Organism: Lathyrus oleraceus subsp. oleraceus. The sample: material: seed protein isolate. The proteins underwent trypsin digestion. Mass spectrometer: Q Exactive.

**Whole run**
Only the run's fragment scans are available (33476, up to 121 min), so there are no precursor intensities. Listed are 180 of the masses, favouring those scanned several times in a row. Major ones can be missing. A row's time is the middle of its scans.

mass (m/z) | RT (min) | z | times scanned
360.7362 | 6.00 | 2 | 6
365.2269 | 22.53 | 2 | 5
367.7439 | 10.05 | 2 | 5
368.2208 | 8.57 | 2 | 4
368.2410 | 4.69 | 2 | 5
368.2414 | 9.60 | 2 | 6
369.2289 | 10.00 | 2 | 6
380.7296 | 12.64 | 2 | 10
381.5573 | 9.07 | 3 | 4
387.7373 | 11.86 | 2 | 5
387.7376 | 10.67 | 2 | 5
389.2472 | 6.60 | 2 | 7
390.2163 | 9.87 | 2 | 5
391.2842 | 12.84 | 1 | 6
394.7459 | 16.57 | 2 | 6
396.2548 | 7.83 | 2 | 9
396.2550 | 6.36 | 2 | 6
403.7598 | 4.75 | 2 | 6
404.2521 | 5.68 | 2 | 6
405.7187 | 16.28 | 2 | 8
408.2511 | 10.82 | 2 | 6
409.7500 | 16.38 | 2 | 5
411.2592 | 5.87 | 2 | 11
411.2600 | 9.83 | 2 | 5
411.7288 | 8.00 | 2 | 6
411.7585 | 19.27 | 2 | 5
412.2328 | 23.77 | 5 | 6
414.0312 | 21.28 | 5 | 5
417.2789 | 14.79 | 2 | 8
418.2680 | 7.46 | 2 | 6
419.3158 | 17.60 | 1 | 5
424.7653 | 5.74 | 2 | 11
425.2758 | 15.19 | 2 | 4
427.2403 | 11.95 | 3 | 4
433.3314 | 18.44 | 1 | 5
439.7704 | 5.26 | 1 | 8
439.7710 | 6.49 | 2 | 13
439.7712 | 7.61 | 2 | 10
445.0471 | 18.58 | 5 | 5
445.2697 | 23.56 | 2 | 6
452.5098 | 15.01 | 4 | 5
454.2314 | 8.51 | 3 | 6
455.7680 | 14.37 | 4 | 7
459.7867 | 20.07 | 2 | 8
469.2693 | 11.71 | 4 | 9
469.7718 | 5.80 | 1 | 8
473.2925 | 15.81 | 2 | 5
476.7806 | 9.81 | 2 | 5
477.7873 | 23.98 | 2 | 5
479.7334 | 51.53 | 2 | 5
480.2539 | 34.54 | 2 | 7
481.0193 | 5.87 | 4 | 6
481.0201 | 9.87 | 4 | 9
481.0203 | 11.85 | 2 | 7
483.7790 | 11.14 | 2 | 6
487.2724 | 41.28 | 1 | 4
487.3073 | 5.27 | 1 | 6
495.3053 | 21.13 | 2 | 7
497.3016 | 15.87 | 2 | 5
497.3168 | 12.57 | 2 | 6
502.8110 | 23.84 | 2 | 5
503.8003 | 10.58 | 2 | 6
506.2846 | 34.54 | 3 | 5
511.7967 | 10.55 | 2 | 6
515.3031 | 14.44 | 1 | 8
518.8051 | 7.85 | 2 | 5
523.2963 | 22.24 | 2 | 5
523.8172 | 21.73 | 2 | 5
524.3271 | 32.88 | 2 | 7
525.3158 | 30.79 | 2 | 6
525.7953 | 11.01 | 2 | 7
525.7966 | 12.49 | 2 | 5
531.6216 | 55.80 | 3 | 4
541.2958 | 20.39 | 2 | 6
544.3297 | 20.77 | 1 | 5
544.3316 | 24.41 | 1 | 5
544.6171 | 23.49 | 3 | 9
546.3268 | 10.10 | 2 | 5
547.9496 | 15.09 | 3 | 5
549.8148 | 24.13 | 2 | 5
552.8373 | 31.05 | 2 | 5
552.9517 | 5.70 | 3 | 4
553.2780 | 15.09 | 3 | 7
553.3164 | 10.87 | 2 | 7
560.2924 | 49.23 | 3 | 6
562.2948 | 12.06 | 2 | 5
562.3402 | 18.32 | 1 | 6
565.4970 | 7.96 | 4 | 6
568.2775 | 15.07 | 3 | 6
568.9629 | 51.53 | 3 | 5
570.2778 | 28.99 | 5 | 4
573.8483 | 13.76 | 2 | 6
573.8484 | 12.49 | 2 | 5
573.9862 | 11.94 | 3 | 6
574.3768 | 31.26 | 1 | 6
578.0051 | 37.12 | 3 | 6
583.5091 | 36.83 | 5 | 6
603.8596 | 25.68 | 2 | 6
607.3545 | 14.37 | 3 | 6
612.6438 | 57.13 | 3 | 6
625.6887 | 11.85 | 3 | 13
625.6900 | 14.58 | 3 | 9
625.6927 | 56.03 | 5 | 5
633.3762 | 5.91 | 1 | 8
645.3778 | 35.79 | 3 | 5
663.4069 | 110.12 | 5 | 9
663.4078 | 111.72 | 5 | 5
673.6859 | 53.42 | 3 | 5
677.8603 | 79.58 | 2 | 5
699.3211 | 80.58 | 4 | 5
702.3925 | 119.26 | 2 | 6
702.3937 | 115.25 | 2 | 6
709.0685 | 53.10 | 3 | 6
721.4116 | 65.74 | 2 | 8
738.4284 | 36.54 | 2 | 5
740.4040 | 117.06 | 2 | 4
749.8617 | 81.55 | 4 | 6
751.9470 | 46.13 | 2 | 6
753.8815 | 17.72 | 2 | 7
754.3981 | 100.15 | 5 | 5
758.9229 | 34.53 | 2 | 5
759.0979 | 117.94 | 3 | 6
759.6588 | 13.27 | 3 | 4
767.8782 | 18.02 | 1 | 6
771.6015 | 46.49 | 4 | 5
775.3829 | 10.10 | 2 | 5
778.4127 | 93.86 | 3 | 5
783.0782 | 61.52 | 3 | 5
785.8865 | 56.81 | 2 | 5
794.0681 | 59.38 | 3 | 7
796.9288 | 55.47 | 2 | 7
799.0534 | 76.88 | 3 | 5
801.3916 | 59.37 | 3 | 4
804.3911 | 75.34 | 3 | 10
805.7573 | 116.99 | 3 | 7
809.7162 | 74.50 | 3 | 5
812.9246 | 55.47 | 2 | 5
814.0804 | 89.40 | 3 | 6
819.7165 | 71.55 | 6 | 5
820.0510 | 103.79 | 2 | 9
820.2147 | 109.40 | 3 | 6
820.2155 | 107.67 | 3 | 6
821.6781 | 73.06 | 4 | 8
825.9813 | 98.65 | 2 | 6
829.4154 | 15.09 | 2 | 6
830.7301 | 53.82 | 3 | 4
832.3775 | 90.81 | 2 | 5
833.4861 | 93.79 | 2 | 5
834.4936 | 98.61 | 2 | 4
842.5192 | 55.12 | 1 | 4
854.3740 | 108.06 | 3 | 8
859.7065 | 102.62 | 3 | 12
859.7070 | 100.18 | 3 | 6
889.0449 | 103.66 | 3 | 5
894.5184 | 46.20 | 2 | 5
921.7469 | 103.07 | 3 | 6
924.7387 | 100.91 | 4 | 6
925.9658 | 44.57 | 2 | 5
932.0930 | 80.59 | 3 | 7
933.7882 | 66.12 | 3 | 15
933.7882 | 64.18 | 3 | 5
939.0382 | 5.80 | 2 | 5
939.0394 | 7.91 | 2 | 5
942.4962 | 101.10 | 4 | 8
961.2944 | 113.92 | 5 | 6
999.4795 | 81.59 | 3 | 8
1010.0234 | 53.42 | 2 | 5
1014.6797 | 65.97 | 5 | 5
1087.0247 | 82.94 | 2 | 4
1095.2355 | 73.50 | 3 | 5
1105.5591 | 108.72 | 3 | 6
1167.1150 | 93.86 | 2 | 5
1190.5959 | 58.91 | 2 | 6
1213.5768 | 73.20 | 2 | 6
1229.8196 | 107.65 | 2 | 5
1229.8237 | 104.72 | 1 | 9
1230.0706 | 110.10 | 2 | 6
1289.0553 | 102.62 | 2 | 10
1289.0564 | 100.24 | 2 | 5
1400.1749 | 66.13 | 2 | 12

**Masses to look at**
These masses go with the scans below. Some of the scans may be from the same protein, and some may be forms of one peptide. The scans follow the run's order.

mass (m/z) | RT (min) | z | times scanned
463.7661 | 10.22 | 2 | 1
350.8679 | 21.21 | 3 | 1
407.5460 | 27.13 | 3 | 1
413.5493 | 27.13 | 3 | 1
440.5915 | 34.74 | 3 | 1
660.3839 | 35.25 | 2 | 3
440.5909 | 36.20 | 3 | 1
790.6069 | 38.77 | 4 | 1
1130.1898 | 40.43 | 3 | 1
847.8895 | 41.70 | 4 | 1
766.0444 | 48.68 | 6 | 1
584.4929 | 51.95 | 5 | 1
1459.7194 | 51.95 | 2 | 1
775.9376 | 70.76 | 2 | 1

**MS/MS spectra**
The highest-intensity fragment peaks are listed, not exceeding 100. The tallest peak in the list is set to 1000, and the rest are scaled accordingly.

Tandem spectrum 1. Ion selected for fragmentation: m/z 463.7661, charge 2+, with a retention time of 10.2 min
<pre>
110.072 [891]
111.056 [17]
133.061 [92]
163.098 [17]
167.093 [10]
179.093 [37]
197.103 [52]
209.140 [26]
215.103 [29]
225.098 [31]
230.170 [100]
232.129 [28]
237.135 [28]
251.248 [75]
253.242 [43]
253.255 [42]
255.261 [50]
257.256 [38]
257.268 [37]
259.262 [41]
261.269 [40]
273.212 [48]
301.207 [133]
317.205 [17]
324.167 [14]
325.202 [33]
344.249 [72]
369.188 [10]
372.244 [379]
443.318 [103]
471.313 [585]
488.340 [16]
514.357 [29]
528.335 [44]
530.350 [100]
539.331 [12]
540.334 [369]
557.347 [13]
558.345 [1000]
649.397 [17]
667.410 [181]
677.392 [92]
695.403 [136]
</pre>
Explained peaks: 133.061 is y1 +N, 232.129 is y2 +V, 369.188 is y3 +H, 301.207 is b1 +[TMT6plex]-A, 372.244 is b2 +A, 471.313 is b3 +V, 558.345 is b4 +S, 695.403 is b5 +H, 215.103 is y2-NH3, 540.334 is b4-H2O, 677.392 is b5-H2O, 273.212 is a1, 344.249 is a2, 443.318 is a3, 530.350 is a4, 667.410 is a5, 197.103 is internal-SH-CO, 209.140 is internal-HV-CO, 225.098 is internal-SH, 237.135 is internal-HV, 324.167 is internal-VSH, 110.072 is H immonium, 230.170 is intact tag
Call: [TMT6plex]-AAVSHVN (98%)
Protein: Cupin type-1 domain-containing protein (KIW84_063801, A0A9D4W9W0)

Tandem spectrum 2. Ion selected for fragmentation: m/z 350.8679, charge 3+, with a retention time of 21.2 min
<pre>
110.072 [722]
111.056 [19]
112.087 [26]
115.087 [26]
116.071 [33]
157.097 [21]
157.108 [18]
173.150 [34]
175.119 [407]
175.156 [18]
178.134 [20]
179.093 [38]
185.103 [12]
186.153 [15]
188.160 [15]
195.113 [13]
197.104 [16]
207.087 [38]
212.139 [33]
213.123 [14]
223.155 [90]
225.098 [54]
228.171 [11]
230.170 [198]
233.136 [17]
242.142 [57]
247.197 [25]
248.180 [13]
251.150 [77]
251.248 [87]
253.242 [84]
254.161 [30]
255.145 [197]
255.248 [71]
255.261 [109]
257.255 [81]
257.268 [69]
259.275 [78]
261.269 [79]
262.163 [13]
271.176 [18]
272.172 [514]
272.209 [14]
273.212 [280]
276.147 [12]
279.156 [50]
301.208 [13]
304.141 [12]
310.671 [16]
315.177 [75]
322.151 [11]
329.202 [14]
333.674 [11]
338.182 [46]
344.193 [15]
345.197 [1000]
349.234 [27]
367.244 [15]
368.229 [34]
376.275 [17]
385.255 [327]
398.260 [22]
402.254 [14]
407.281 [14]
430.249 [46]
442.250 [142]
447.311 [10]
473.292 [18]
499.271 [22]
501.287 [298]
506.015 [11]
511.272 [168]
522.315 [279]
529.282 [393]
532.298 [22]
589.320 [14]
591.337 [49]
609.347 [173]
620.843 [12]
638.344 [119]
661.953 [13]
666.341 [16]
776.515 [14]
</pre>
Explained peaks: 175.119 is y1 +R, 272.172 is y2 +P, 385.255 is y3 +L, 522.315 is y4 +H, 609.347 is y5 +S, 345.197 is b1 +[TMT6plex]-D, 442.250 is b2 +P, 529.282 is b3 +S, 666.341 is b4 +H, 333.674 is b4(2+), 157.108 is y1-H2O, 254.161 is y2-H2O, 255.145 is y2-NH3, 367.244 is y3-H2O, 368.229 is y3-NH3, 591.337 is y5-H2O, 511.272 is b3-H2O, 501.287 is a3, 638.344 is a4, 197.104 is internal-SH-CO, 207.087 is internal-SH-H2O, 223.155 is internal-HL-CO, 225.098 is internal-SH, 251.150 is internal-HL, 304.141 is internal-PSH-H2O, 322.151 is internal-PSH, 338.182 is internal-SHL, 110.072 is H immonium, 112.087 is R-NH3 immonium, 230.170 is intact tag
Call: [TMT6plex]-DPSHLPR (99%)
Protein: VOC domain-containing protein (KIW84_046429, A0A9D4XQY0)

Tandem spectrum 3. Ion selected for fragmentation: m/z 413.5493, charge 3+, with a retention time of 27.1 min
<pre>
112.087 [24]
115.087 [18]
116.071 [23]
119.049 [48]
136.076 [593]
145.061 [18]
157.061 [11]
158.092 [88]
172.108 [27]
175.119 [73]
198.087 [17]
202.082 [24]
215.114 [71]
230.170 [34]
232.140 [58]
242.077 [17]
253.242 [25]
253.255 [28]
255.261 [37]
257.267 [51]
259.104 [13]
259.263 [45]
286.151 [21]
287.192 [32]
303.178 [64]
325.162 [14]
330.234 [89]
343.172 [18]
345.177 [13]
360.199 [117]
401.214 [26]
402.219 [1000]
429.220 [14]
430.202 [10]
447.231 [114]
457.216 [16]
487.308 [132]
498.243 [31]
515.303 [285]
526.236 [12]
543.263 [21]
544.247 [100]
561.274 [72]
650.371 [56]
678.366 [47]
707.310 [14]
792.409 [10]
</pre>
Explained peaks: 175.119 is y1 +R, 232.140 is y2 +G, 303.178 is y3 +A, 360.199 is y4 +G, 447.231 is y5 +S, 561.274 is y6 +N, 287.192 is b1 +[TMT6plex]-G, 402.219 is b2 +D, 515.303 is b3 +L, 678.366 is b4 +Y, 792.409 is b5 +N, 158.092 is y1-NH3, 215.114 is y2-NH3, 286.151 is y3-NH3, 343.172 is y4-NH3, 429.220 is y5-H2O, 430.202 is y5-NH3, 543.263 is y6-H2O, 544.247 is y6-NH3, 707.310 is y7-NH3, 487.308 is a3, 650.371 is a4, 145.061 is internal-SG, 202.082 is internal-NS, 259.104 is internal-NSG, 112.087 is R-NH3 immonium, 136.076 is Y immonium, 230.170 is intact tag
Call: [TMT6plex]-GDLYNSGAGR (99%)
Protein: Cupin type-1 domain-containing protein (KIW84_063801, A0A9D4W9W0)

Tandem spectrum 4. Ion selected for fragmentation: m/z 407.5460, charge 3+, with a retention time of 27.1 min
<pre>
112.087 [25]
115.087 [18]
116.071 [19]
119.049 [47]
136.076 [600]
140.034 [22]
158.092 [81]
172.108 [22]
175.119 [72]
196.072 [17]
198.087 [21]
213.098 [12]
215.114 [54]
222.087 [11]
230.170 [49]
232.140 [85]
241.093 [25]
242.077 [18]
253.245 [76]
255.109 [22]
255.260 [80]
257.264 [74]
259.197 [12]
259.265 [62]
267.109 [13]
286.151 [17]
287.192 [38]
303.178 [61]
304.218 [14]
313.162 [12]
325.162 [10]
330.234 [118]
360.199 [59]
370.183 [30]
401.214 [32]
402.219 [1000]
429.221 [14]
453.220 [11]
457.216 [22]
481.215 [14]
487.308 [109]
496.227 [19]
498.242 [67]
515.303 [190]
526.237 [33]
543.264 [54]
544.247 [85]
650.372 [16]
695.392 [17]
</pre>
Against scan 3, the neutral mass is about 18.01 Da lighter. Shared peaks include scan 3's b1, b2, b3, y1, y2, y3 and y4. Moved by the same mass: that scan's y5 to 429.221, y6 to 543.264.
Explained peaks: 175.119 is y1 +R, 232.140 is y2 +G, 303.178 is y3 +A, 360.199 is y4 +G, 429.221 is y5 +S[Dehydrated], 215.114 is y5(2+), 543.264 is y6 +N, 287.192 is b1 +[TMT6plex]-G, 402.219 is b2 +D, 515.303 is b3 +L, 158.092 is y1-NH3, 286.151 is y3-NH3, 526.237 is y6-NH3, 259.197 is a1, 487.308 is a3, 198.087 is internal-S[Dehydrated]GA, 241.093 is internal-NS[Dehydrated]G, 255.109 is internal-S[Dehydrated]GAG, 112.087 is R-NH3 immonium, 136.076 is Y immonium, 230.170 is intact tag
Call: [TMT6plex]-GDLYNS[Dehydrated]GAGR (80%)
Protein: Cupin type-1 domain-containing protein (KIW84_063801, A0A9D4W9W0), if the peptide is right

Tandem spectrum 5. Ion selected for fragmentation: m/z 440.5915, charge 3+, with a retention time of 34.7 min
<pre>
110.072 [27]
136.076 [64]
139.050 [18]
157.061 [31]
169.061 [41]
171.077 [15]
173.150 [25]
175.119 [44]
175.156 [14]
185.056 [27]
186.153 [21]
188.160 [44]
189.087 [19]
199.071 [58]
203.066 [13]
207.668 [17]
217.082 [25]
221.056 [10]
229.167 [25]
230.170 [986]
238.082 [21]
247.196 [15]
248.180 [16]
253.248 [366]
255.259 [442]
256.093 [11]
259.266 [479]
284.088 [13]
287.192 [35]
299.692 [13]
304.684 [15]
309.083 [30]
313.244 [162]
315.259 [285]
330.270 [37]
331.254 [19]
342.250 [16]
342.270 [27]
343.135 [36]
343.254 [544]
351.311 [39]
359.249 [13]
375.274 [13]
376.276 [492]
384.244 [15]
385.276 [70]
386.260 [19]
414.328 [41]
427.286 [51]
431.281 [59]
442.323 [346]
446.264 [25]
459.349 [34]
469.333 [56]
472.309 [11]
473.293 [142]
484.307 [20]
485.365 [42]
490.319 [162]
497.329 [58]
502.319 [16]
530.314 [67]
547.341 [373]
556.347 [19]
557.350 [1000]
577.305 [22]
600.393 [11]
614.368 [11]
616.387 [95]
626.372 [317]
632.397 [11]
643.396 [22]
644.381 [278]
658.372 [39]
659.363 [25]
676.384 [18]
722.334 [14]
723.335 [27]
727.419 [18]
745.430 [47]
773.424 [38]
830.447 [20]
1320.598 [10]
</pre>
Explained peaks: 376.276 is y1 +K[TMT6plex], 490.319 is y2 +N, 547.341 is y3 +G, 676.384 is y4 +E, 343.254 is b1 +[TMT6plex]-I, 442.323 is b2 +V, 557.350 is b3 +N[Deamidated], 644.381 is b4 +S, 773.424 is b5 +E, 830.447 is b6 +G, 359.249 is y1-NH3, 472.309 is y2-H2O, 473.293 is y2-NH3, 530.314 is y3-NH3, 658.372 is y4-H2O, 626.372 is b4-H2O, 315.259 is a1, 414.328 is a2, 616.387 is a4, 745.430 is a5, 185.056 is internal-N[Deamidated]S-H2O, 189.087 is internal-SE-CO, 199.071 is internal-SE-H2O, 203.066 is internal-N[Deamidated]S, 217.082 is internal-SE, 230.170 is intact tag
Call: [TMT6plex]-IVN[Deamidated]SEGNK[TMT6plex] (99%)
Protein: Cupin type-1 domain-containing protein (KIW84_063801, A0A9D4W9W0)

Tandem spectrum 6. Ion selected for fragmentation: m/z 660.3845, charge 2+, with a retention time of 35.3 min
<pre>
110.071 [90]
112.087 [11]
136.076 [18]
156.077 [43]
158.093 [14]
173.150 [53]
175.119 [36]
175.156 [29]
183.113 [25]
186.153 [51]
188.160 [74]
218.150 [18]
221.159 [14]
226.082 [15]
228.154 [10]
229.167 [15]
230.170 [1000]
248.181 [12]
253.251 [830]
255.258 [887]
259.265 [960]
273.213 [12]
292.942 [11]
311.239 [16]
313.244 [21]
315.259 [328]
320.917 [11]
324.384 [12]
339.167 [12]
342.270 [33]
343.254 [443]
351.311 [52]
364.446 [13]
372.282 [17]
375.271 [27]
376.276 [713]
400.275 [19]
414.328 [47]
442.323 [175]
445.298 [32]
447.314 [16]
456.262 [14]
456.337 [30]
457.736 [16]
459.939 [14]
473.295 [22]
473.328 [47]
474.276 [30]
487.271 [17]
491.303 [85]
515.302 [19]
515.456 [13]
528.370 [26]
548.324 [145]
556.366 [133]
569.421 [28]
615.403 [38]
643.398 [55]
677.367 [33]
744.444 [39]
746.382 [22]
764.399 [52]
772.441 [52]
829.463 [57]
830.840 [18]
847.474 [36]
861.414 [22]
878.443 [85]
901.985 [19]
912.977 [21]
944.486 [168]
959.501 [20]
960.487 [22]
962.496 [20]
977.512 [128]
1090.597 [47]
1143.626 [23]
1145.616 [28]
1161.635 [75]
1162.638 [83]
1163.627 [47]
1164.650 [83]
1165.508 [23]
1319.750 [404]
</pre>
Same neutral mass as scan 5, at another charge. A modification may sit on another residue here, which would move the fragments between the two sites. The peaks in common include scan 5's b1, b2 and y1.
Explained peaks: 376.276 is y1 +K[TMT6plex], 491.303 is y2 +N[Deamidated], 548.324 is y3 +G, 677.367 is y4 +E, 764.399 is y5 +S, 878.443 is y6 +N, 977.512 is y7 +V, 343.254 is b1 +[TMT6plex]-I, 442.323 is b2 +V, 556.366 is b3 +N, 643.398 is b4 +S, 772.441 is b5 +E, 829.463 is b6 +G, 944.486 is b7 +N[Deamidated], 473.295 is y2-H2O, 474.276 is y2-NH3, 746.382 is y5-H2O, 861.414 is y6-NH3, 959.501 is y7-H2O, 960.487 is y7-NH3, 315.259 is a1, 414.328 is a2, 528.370 is a3, 615.403 is a4, 744.444 is a5, 1319.750 is precursor, 230.170 is intact tag
Call: [TMT6plex]-IVNSEGN[Deamidated]K[TMT6plex] (99%)
Protein: Cupin type-1 domain-containing protein (KIW84_063801, A0A9D4W9W0)

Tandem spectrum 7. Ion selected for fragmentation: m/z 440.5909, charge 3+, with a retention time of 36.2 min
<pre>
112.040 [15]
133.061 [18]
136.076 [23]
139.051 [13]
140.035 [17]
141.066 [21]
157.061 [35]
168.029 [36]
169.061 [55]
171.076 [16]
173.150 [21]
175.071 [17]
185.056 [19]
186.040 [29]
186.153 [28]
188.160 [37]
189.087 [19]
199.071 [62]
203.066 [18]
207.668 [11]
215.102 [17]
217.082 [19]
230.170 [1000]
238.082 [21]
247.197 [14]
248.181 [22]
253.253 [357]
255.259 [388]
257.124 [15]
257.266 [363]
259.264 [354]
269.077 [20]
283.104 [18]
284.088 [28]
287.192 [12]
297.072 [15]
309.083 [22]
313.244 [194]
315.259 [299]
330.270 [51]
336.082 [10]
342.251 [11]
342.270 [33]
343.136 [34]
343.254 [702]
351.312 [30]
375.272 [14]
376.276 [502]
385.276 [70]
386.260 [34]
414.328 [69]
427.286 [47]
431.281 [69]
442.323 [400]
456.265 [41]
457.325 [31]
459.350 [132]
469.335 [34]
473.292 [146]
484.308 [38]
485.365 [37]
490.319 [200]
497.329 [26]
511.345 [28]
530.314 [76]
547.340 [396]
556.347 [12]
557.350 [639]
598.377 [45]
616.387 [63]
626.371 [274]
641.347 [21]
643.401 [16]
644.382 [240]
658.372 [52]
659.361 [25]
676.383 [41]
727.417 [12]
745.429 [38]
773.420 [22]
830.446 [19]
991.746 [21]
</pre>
Same precursor as scan 5. Shared peaks include scan 5's b3, b4, b5, b6, y1, y2, y3 and y4.
Explained peaks: 376.276 is y1 +K[TMT6plex], 490.319 is y2 +N, 547.340 is y3 +G, 676.383 is y4 +E, 343.254 is b1 +[TMT6plex]-I, 442.323 is b2 +V, 557.350 is b3 +N[Deamidated], 644.382 is b4 +S, 773.420 is b5 +E, 830.446 is b6 +G, 473.292 is y2-NH3, 530.314 is y3-NH3, 658.372 is y4-H2O, 659.361 is y4-NH3, 626.371 is b4-H2O, 315.259 is a1, 414.328 is a2, 616.387 is a4, 745.429 is a5, 175.071 is internal-N[Deamidated]S-CO, 185.056 is internal-N[Deamidated]S-H2O, 189.087 is internal-SE-CO, 199.071 is internal-SE-H2O, 203.066 is internal-N[Deamidated]S, 215.102 is internal-VN[Deamidated], 217.082 is internal-SE, 230.170 is intact tag
Call: [TMT6plex]-IVN[Deamidated]SEGNK[TMT6plex] (99%)
Protein: Cupin type-1 domain-containing protein (KIW84_063801, A0A9D4W9W0)

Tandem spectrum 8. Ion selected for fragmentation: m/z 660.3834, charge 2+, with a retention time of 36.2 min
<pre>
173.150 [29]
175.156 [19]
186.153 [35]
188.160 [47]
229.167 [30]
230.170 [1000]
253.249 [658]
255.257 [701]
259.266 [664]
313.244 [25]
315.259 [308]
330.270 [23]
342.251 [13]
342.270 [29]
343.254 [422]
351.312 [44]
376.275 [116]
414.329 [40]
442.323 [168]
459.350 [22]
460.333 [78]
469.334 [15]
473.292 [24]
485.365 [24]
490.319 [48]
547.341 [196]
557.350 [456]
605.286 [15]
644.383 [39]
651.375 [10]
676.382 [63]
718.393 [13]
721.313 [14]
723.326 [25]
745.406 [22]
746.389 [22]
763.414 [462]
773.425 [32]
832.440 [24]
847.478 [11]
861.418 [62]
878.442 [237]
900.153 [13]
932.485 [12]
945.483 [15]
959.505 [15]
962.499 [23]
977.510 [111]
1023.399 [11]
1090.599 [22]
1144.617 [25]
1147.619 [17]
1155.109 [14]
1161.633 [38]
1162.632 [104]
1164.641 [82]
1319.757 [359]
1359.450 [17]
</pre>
The same neutral mass as scan 5, at another charge. Recurring here: scan 5's b2, b3, b4, b5, y1, y2, y3 and y4.
Explained peaks: 376.275 is y1 +K[TMT6plex], 490.319 is y2 +N, 547.341 is y3 +G, 676.382 is y4 +E, 763.414 is y5 +S, 878.442 is y6 +N[Deamidated], 977.510 is y7 +V, 343.254 is b1 +[TMT6plex]-I, 442.323 is b2 +V, 557.350 is b3 +N[Deamidated], 644.383 is b4 +S, 773.425 is b5 +E, 473.292 is y2-NH3, 745.406 is y5-H2O, 746.389 is y5-NH3, 861.418 is y6-NH3, 959.505 is y7-H2O, 315.259 is a1, 414.329 is a2, 651.375 is precursor-H2O(2+), 1319.757 is precursor, 230.170 is intact tag
Call: [TMT6plex]-IVN[Deamidated]SEGNK[TMT6plex] (99%)
Protein: Cupin type-1 domain-containing protein (KIW84_063801, A0A9D4W9W0)

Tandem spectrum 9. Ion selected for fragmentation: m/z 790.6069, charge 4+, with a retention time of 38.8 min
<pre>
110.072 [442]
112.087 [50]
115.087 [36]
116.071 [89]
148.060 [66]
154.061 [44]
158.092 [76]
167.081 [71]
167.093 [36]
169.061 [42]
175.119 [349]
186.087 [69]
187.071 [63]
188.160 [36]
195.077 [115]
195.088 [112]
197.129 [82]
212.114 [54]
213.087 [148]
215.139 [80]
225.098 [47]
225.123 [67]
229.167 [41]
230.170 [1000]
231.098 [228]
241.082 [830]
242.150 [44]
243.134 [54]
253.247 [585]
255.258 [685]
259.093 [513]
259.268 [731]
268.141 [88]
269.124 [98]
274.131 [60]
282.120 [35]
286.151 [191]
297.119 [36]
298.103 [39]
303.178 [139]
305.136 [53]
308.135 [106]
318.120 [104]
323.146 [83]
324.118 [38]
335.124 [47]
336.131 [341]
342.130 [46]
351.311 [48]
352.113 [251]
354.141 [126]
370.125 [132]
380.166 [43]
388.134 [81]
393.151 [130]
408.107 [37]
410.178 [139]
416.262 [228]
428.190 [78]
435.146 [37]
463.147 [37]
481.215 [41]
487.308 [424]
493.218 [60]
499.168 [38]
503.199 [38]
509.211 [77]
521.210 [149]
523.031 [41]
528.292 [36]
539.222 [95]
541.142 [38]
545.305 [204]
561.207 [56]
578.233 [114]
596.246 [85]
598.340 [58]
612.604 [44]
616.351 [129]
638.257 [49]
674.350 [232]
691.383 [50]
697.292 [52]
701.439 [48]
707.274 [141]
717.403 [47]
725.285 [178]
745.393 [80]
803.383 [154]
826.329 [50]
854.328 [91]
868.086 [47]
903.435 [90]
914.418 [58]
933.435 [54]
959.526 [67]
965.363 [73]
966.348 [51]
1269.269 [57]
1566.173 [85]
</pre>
Explained peaks: 175.119 is y1 +R, 303.178 is y2 +Q, 416.262 is y3 +I, 545.305 is y4 +E, 674.350 is y5 +E, 803.383 is y6 +E, 903.435 is y12(2+), 354.141 is b3 +ESH, 539.222 is b5 +GQ, 596.246 is b6 +G, 725.285 is b7 +E, 854.328 is b8 +E, 158.092 is y1-NH3, 286.151 is y2-NH3, 914.418 is y7-H2O, 336.131 is b3-H2O, 393.151 is b4-H2O, 521.210 is b5-H2O, 578.233 is b6-H2O, 707.274 is b7-H2O, 965.363 is b9-H2O, 966.348 is b9-NH3, 697.292 is a7, 826.329 is a8, 282.120 is internal-SHG, 323.146 is internal-HGQ, 370.125 is internal-EEE-H2O, 380.166 is internal-HGQG, 388.134 is internal-EEE, 410.178 is internal-SHGQ, 598.340 is internal-EK[TMT6plex]E-H2O, 616.351 is internal-EK[TMT6plex]E, 745.393 is internal-EK[TMT6plex]EE, 110.072 is H immonium, 112.087 is R-NH3 immonium, 230.170 is intact tag
Call: ESHGQGEEEEELEK[TMT6plex]EEEEEEEIQR (99%)
Protein: Cupin type-1 domain-containing protein (KIW84_063801, A0A9D4W9W0)

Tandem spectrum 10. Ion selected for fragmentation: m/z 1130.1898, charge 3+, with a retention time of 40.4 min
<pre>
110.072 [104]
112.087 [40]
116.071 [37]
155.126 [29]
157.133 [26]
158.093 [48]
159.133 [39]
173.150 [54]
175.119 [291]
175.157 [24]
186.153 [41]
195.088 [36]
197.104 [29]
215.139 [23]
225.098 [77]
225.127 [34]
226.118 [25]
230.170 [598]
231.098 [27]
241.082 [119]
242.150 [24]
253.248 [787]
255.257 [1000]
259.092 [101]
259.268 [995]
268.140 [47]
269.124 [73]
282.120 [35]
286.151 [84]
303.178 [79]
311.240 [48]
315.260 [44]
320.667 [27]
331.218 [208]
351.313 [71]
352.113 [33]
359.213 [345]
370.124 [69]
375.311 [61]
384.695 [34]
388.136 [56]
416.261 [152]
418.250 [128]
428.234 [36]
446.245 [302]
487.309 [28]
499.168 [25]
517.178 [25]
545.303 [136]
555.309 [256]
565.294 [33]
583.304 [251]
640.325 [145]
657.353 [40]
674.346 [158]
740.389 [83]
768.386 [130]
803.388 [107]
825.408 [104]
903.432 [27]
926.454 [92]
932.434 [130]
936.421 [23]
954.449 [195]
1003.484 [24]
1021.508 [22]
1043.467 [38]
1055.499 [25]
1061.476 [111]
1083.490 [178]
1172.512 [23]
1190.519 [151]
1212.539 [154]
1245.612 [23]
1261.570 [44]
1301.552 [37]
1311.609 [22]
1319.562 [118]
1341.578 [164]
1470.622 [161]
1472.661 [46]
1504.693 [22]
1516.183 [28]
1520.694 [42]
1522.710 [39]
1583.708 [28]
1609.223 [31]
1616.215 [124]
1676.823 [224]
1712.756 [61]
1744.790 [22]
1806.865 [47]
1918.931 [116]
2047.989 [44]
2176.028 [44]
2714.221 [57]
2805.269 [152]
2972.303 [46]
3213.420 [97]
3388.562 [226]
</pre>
Against scan 9, the neutral mass is about 229.15 Da heavier. Shared peaks include scan 9's y1, y2, y3, y4, y5, y6 and y12(2+). Shifted by that mass: that scan's b3 to 583.304, b5 to 768.386, b6 to 825.408, b7 to 954.449, b8 to 1083.490.
Explained peaks: 175.119 is y1 +R, 303.178 is y2 +Q, 416.261 is y3 +I, 545.303 is y4 +E, 674.346 is y5 +E, 803.388 is y6 +E, 932.434 is y7 +E, 1061.476 is y8 +E, 1190.519 is y9 +E, 1319.562 is y10 +E, 1676.823 is y11 +K[TMT6plex], 903.432 is y12(2+) +E, 1918.931 is y13 +L, 2047.989 is y14 +E, 359.213 is b1 +[TMT6plex]-E, 446.245 is b2 +S, 583.304 is b3 +H, 640.325 is b4 +G, 320.667 is b4(2+), 768.386 is b5 +Q, 384.695 is b5(2+), 825.408 is b6 +G, 954.449 is b7 +E, 1083.490 is b8 +E, 1212.539 is b9 +E, 1341.578 is b10 +E, 1470.622 is b11 +E, 1583.708 is b12 +L, 1712.756 is b13 +E, 158.093 is y1-NH3, 286.151 is y2-NH3, 1043.467 is y8-H2O, 1172.512 is y9-H2O, 1301.552 is y10-H2O, 428.234 is b2-H2O, 565.294 is b3-H2O, 331.218 is a1, 418.250 is a2, 555.309 is a3, 740.389 is a5, 926.454 is a7, 1055.499 is a8, 3388.562 is precursor, 195.088 is internal-HG, 197.104 is internal-SH-CO, 225.098 is internal-SH, 231.098 is internal-EE-CO, 241.082 is internal-EE-H2O, 242.150 is internal-IQ, 259.092 is internal-EE, 282.120 is internal-SHG, 370.124 is internal-EEE-H2O, 388.136 is internal-EEE, 487.309 is internal-EK[TMT6plex], 517.178 is internal-EEEE, 110.072 is H immonium, 112.087 is R-NH3 immonium, 230.170 is intact tag
Call: [TMT6plex]-ESHGQGEEEEELEK[TMT6plex]EEEEEEEIQR (99%)
Protein: Cupin type-1 domain-containing protein (KIW84_063801, A0A9D4W9W0)

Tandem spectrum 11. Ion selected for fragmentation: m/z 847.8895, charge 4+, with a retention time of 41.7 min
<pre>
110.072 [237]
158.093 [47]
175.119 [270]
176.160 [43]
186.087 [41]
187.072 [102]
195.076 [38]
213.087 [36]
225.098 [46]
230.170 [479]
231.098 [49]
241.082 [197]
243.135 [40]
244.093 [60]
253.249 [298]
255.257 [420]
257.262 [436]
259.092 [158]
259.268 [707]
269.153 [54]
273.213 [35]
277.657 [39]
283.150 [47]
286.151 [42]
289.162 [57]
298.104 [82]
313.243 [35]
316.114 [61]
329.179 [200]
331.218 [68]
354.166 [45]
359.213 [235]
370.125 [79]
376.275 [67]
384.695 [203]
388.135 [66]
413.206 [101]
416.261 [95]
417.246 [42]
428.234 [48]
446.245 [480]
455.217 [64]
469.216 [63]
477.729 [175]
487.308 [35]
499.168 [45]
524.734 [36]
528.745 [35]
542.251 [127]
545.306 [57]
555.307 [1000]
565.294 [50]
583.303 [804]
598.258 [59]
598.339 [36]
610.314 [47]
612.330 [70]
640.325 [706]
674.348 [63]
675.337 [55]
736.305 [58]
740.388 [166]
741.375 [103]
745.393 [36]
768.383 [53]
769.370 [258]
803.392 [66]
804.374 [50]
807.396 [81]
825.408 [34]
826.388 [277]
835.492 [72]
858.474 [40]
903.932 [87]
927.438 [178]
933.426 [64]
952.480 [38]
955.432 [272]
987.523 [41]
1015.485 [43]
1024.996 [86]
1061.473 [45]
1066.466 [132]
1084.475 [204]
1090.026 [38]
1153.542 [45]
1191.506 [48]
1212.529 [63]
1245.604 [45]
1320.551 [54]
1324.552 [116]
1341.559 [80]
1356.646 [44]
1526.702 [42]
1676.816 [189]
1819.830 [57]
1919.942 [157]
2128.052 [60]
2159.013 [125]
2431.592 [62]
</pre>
The same neutral mass as scan 10, at another charge. Shared peaks include that scan's b9, y1, y3, y4, y5, y6, y8 and y11.
Explained peaks: 175.119 is y1 +R, 416.261 is y3 +IQ, 545.306 is y4 +E, 674.348 is y5 +E, 803.392 is y6 +E, 1061.473 is y8 +EE, 1676.816 is y11 +K[TMT6plex]EE, 1153.542 is y16(2+), 769.370 is y16(3+), 359.213 is b1 +[TMT6plex]-E, 446.245 is b2 +S, 583.303 is b3 +H, 640.325 is b4 +G, 768.383 is b5 +Q, 384.695 is b5(2+), 825.408 is b6 +G, 413.206 is b6(2+), 477.729 is b7(2+) +E, 542.251 is b8(2+) +E, 1212.529 is b9 +E, 158.093 is y1-NH3, 286.151 is y2-NH3, 1015.485 is y14-H2O(2+), 2159.013 is y15-H2O, 428.234 is b2-H2O, 565.294 is b3-H2O, 283.150 is b3-H2O(2+), 807.396 is b6-H2O, 469.216 is b7-NH3(2+), 1066.466 is b8-NH3, 598.258 is b9-NH3(2+), 1324.552 is b10-NH3, 331.218 is a1, 555.307 is a3, 612.330 is a4, 740.388 is a5, 186.087 is internal-GQ, 187.072 is internal-GE, 225.098 is internal-SH, 231.098 is internal-EE-CO, 241.082 is internal-EE-H2O, 243.135 is internal-EL, 259.092 is internal-EE, 298.104 is internal-GEE-H2O, 316.114 is internal-GEE, 370.125 is internal-EEE-H2O, 388.135 is internal-EEE, 487.308 is internal-EK[TMT6plex], 745.393 is internal-EK[TMT6plex]EE, 110.072 is H immonium, 230.170 is intact tag
Call: [TMT6plex]-ESHGQGEEEEELEK[TMT6plex]EEEEEEEIQR (90%)
Protein: Cupin type-1 domain-containing protein (KIW84_063801, A0A9D4W9W0)

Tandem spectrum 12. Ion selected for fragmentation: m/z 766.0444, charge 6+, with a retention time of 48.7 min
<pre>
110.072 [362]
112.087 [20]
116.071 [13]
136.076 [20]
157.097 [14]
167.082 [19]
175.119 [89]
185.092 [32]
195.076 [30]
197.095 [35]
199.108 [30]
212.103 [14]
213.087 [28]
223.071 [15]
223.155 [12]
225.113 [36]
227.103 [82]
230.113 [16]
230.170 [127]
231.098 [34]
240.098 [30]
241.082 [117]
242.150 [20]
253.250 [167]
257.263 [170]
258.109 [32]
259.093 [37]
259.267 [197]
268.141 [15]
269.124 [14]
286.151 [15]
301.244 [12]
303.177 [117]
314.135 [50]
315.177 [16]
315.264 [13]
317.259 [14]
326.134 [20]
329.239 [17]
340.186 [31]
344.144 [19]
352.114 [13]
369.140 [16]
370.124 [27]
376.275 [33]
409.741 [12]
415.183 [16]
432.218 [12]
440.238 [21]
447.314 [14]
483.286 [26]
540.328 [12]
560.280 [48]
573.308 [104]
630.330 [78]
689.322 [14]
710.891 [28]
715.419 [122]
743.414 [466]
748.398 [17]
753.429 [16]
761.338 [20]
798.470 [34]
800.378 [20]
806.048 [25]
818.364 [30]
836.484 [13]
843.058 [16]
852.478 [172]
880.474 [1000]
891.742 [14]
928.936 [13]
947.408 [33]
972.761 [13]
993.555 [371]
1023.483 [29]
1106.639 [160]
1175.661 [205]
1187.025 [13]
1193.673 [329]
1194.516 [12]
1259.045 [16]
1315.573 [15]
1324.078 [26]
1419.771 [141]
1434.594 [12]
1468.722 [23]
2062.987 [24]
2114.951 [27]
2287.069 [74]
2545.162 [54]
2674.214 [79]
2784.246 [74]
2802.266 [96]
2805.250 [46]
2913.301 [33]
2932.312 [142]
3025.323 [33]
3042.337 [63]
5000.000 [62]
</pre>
Explained peaks: 175.119 is y1 +R, 303.177 is y2 +Q, 432.218 is y3 +E, 560.280 is y4 +Q, 689.322 is y5 +E, 818.364 is y6 +E, 947.408 is y7 +E, 2062.987 is y14, 2287.069 is y16 +SH, 891.742 is y19(3+) +EEQ, 2802.266 is y20 +E, 329.239 is b1 +[TMT6plex]-V, 573.308 is b3 +ED, 630.330 is b4 +G, 743.414 is b5 +L, 880.474 is b6 +H, 993.555 is b7 +I, 1106.639 is b8 +I, 1193.673 is b9 +S, 1419.771 is b11 +PE, 286.151 is y2-NH3, 1023.483 is y14-NH3(2+), 2784.246 is y20-H2O, 2913.301 is y21-H2O, 3042.337 is y22-NH3, 1175.661 is b9-H2O, 301.244 is a1, 715.419 is a5, 852.478 is a6, 157.097 is internal-SP-CO, 167.082 is internal-SP-H2O, 185.092 is internal-SP, 199.108 is internal-PE-CO, 227.103 is internal-PE, 230.113 is internal-QE-CO, 231.098 is internal-EE-CO, 240.098 is internal-QE-H2O, 241.082 is internal-EE-H2O, 242.150 is internal-LQ, 258.109 is internal-QE, 259.093 is internal-EE, 314.135 is internal-SPE, 340.186 is internal-PEL, 415.183 is internal-EDGL, 110.072 is H immonium, 112.087 is R-NH3 immonium, 230.170 is intact tag
Call: [TMT6plex]-VEDGLHIISPELQEEEEQSHSQRK[TMT6plex]EEEEEEQEQR (99%)
Protein: Cupin type-1 domain-containing protein (KIW84_063801, A0A9D4W9W0)

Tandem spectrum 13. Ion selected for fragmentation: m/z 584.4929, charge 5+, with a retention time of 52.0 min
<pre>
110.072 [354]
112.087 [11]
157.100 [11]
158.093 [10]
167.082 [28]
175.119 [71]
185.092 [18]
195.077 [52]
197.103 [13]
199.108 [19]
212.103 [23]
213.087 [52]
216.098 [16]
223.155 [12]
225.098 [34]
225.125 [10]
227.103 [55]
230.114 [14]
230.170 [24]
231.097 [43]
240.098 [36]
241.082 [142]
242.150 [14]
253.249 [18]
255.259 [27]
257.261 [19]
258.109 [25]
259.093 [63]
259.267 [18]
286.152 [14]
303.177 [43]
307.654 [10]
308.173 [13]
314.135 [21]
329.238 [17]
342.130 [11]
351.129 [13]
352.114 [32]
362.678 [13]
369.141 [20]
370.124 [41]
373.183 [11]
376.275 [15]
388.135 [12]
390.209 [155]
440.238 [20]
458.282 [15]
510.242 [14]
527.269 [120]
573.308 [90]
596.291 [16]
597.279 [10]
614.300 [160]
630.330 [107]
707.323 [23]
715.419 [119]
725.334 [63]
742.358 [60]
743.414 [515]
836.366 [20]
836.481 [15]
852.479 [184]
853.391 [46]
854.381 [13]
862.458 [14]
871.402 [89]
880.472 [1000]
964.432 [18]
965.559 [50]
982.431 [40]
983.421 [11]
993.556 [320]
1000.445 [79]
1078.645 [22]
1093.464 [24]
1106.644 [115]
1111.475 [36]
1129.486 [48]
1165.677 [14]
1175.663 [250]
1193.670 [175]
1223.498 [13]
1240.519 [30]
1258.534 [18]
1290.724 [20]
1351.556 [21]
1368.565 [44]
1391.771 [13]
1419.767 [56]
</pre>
Against scan 12, the neutral mass is about 1672.79 Da lighter. The peaks in common include scan 12's b5, b6, b7, b8, b9, b11, y1 and y2. Moved by the same mass: that scan's y20 to 1129.486 (y9 here).
Explained peaks: 175.119 is y1 +R, 303.177 is y2 +Q, 390.209 is y3 +S, 527.269 is y4 +H, 614.300 is y5 +S, 307.654 is y5(2+), 742.358 is y6 +Q, 871.402 is y7 +E, 1000.445 is y8 +E, 1129.486 is y9 +E, 1258.534 is y10 +E, 329.238 is b1 +[TMT6plex]-V, 458.282 is b2 +E, 573.308 is b3 +D, 630.330 is b4 +G, 743.414 is b5 +L, 880.472 is b6 +H, 993.556 is b7 +I, 1106.644 is b8 +I, 1193.670 is b9 +S, 1290.724 is b10 +P, 1419.767 is b11 +E, 158.093 is y1-NH3, 286.152 is y2-NH3, 373.183 is y3-NH3, 510.242 is y4-NH3, 596.291 is y5-H2O, 597.279 is y5-NH3, 725.334 is y6-NH3, 362.678 is y6-H2O(2+), 853.391 is y7-H2O, 854.381 is y7-NH3, 982.431 is y8-H2O, 983.421 is y8-NH3, 1111.475 is y9-H2O, 1240.519 is y10-H2O, 1368.565 is y11-H2O, 862.458 is b6-H2O, 1175.663 is b9-H2O, 715.419 is a5, 852.479 is a6, 965.559 is a7, 1078.645 is a8, 1165.677 is a9, 1391.771 is a11, 167.082 is internal-SP-H2O, 185.092 is internal-SP, 197.103 is internal-SH-CO, 199.108 is internal-PE-CO, 216.098 is internal-QS, 225.098 is internal-SH, 227.103 is internal-PE, 230.114 is internal-QE-CO, 231.097 is internal-EE-CO, 240.098 is internal-QE-H2O, 241.082 is internal-EE-H2O, 242.150 is internal-LQ, 258.109 is internal-QE, 259.093 is internal-EE, 308.173 is internal-GLH, 314.135 is internal-SPE, 370.124 is internal-EEE-H2O, 388.135 is internal-EEE, 110.072 is H immonium, 112.087 is R-NH3 immonium, 230.170 is intact tag
Call: [TMT6plex]-VEDGLHIISPELQEEEEQSHSQR (99%)
Protein: Cupin type-1 domain-containing protein (KIW84_063801, A0A9D4W9W0)

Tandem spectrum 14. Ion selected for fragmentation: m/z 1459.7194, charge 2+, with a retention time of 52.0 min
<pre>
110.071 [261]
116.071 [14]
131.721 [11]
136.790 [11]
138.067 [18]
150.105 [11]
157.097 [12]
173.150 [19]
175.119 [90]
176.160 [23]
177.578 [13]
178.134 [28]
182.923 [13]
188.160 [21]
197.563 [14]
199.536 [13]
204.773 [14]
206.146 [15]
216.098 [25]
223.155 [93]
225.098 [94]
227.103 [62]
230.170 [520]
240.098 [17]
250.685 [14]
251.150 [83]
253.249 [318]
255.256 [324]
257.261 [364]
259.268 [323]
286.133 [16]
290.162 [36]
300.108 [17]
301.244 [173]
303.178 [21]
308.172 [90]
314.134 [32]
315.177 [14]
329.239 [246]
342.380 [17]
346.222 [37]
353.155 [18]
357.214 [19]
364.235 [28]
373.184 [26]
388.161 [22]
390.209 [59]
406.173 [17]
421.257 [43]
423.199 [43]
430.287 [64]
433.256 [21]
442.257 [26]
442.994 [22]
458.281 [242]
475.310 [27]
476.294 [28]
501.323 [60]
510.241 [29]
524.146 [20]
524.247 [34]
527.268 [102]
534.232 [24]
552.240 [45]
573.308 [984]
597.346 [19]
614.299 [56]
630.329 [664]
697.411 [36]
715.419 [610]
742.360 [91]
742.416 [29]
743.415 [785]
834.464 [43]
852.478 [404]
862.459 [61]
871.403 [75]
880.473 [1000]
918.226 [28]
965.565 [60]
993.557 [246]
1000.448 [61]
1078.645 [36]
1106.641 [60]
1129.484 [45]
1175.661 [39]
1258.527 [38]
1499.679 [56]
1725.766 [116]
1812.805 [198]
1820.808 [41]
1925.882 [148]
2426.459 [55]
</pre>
The same neutral mass as scan 13, at another charge and at about the same time. The peaks in common include that scan's y3, y4, y5, y6, y7, y8, y9 and y10.
Explained peaks: 175.119 is y1 +R, 303.178 is y2 +Q, 390.209 is y3 +S, 527.268 is y4 +H, 614.299 is y5 +S, 742.360 is y6 +Q, 871.403 is y7 +E, 1000.448 is y8 +E, 1129.484 is y9 +E, 1258.527 is y10 +E, 1499.679 is y12 +LQ, 1725.766 is y14 +PE, 1812.805 is y15 +S, 1925.882 is y16 +I, 329.239 is b1 +[TMT6plex]-V, 458.281 is b2 +E, 573.308 is b3 +D, 630.329 is b4 +G, 743.415 is b5 +L, 880.473 is b6 +H, 993.557 is b7 +I, 1106.641 is b8 +I, 373.184 is y3-NH3, 510.241 is y4-NH3, 862.459 is b6-H2O, 1175.661 is b9-H2O, 301.244 is a1, 430.287 is a2, 715.419 is a5, 852.478 is a6, 965.565 is a7, 1078.645 is a8, 216.098 is internal-QS, 223.155 is internal-LH-CO, 225.098 is internal-SH, 227.103 is internal-PE, 251.150 is internal-LH, 308.172 is internal-GLH, 314.134 is internal-SPE, 353.155 is internal-QSH, 364.235 is internal-LHI, 421.257 is internal-GLHI, 423.199 is internal-DGLH, 110.071 is H immonium, 230.170 is intact tag
Call: [TMT6plex]-VEDGLHIISPELQEEEEQSHSQR (99%)
Protein: Cupin type-1 domain-containing protein (KIW84_063801, A0A9D4W9W0)

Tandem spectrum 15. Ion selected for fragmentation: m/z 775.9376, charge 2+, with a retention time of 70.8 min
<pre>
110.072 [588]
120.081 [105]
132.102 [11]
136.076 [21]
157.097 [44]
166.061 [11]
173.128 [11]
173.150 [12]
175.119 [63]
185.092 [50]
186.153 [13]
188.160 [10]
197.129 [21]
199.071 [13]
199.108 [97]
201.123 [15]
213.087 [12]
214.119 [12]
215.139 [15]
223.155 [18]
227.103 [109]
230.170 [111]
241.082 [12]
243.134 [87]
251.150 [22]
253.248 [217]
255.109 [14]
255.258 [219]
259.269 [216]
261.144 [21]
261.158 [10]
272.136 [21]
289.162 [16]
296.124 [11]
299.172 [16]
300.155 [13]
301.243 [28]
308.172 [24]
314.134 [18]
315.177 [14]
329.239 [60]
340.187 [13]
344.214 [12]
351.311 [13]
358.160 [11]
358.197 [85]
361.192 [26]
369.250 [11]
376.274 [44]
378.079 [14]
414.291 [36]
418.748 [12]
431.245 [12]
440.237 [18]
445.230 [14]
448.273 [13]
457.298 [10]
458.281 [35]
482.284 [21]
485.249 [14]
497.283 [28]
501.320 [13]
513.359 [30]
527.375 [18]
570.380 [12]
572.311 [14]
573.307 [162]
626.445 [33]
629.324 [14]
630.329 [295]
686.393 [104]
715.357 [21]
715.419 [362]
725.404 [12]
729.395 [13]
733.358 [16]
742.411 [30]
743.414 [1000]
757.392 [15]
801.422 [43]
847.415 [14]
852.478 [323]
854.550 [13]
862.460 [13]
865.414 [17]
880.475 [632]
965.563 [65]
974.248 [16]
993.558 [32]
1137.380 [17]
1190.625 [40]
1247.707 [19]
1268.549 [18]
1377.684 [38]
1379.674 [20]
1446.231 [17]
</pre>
Relative to scan 14, the neutral mass is about 1367.56 Da lighter. Recurring here: that scan's b1, b2, b3, b4, b5, b6 and b7. Moved by the same mass: scan 14's y14 to 358.197 (y3 here), y15 to 445.230 (y4 here).
Explained peaks: 132.102 is y1 +L, 261.144 is y2 +E, 358.197 is y3 +P, 445.230 is y4 +S, 329.239 is b1 +[TMT6plex]-V, 458.281 is b2 +E, 573.307 is b3 +D, 630.329 is b4 +G, 743.414 is b5 +L, 880.475 is b6 +H, 993.558 is b7 +I, 497.283 is b7(2+), 243.134 is y2-H2O, 340.187 is y3-H2O, 725.404 is b5-H2O, 862.460 is b6-H2O, 301.243 is a1, 715.419 is a5, 852.478 is a6, 965.563 is a7, 157.097 is internal-SP-CO, 173.128 is internal-IS-CO, 185.092 is internal-SP, 199.108 is internal-PE-CO, 201.123 is internal-IS, 223.155 is internal-LH-CO, 227.103 is internal-PE, 251.150 is internal-LH, 296.124 is internal-SPE-H2O, 308.172 is internal-GLH, 314.134 is internal-SPE, 110.072 is H immonium, 230.170 is intact tag
Call: [TMT6plex]-VEDGLHIISPEL (99%)
Protein: Cupin type-1 domain-containing protein (KIW84_063801, A0A9D4W9W0)

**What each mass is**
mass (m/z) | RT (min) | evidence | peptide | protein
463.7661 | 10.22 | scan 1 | [TMT6plex]-AAVSHVN | Cupin type-1 domain-containing protein (A0A9D4W9W0)
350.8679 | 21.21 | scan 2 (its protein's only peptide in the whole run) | [TMT6plex]-DPSHLPR | VOC domain-containing protein (A0A9D4XQY0) (rests on one peptide)
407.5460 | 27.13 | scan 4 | [TMT6plex]-GDLYNS[Dehydrated]GAGR (uncertain) | Cupin type-1 domain-containing protein (A0A9D4W9W0), if the peptide is right
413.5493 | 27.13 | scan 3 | [TMT6plex]-GDLYNSGAGR | Cupin type-1 domain-containing protein (A0A9D4W9W0)
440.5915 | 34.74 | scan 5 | [TMT6plex]-IVN[Deamidated]SEGNK[TMT6plex] | Cupin type-1 domain-containing protein (A0A9D4W9W0)
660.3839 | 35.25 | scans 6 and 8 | [TMT6plex]-IVN[Deamidated]SEGNK[TMT6plex] | Cupin type-1 domain-containing protein (A0A9D4W9W0)
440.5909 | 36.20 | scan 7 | [TMT6plex]-IVN[Deamidated]SEGNK[TMT6plex] | Cupin type-1 domain-containing protein (A0A9D4W9W0)
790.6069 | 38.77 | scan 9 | ESHGQGEEEEELEK[TMT6plex]EEEEEEEIQR | Cupin type-1 domain-containing protein (A0A9D4W9W0)
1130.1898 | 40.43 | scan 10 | [TMT6plex]-ESHGQGEEEEELEK[TMT6plex]EEEEEEEIQR | Cupin type-1 domain-containing protein (A0A9D4W9W0)
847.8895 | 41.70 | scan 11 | [TMT6plex]-ESHGQGEEEEELEK[TMT6plex]EEEEEEEIQR | Cupin type-1 domain-containing protein (A0A9D4W9W0)
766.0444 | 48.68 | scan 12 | [TMT6plex]-VEDGLHIISPELQEEEEQSHSQRK[TMT6plex]EEEEEEQEQR | Cupin type-1 domain-containing protein (A0A9D4W9W0)
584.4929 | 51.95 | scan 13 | [TMT6plex]-VEDGLHIISPELQEEEEQSHSQR | Cupin type-1 domain-containing protein (A0A9D4W9W0)
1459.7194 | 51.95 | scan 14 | [TMT6plex]-VEDGLHIISPELQEEEEQSHSQR | Cupin type-1 domain-containing protein (A0A9D4W9W0)
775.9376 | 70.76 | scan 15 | [TMT6plex]-VEDGLHIISPEL | Cupin type-1 domain-containing protein (A0A9D4W9W0)

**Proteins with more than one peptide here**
- Scans 1, 3, 5, 6, 7, 8, 9, 10, 11, 12, 13, 14 and 15: 7 peptides of Cupin type-1 domain-containing protein (KIW84_063801, A0A9D4W9W0). These scans cover residues 268-301, 358-381, 410-419, 472-479 and 520-526 of its 566 residues. Scan 4 may belong here too.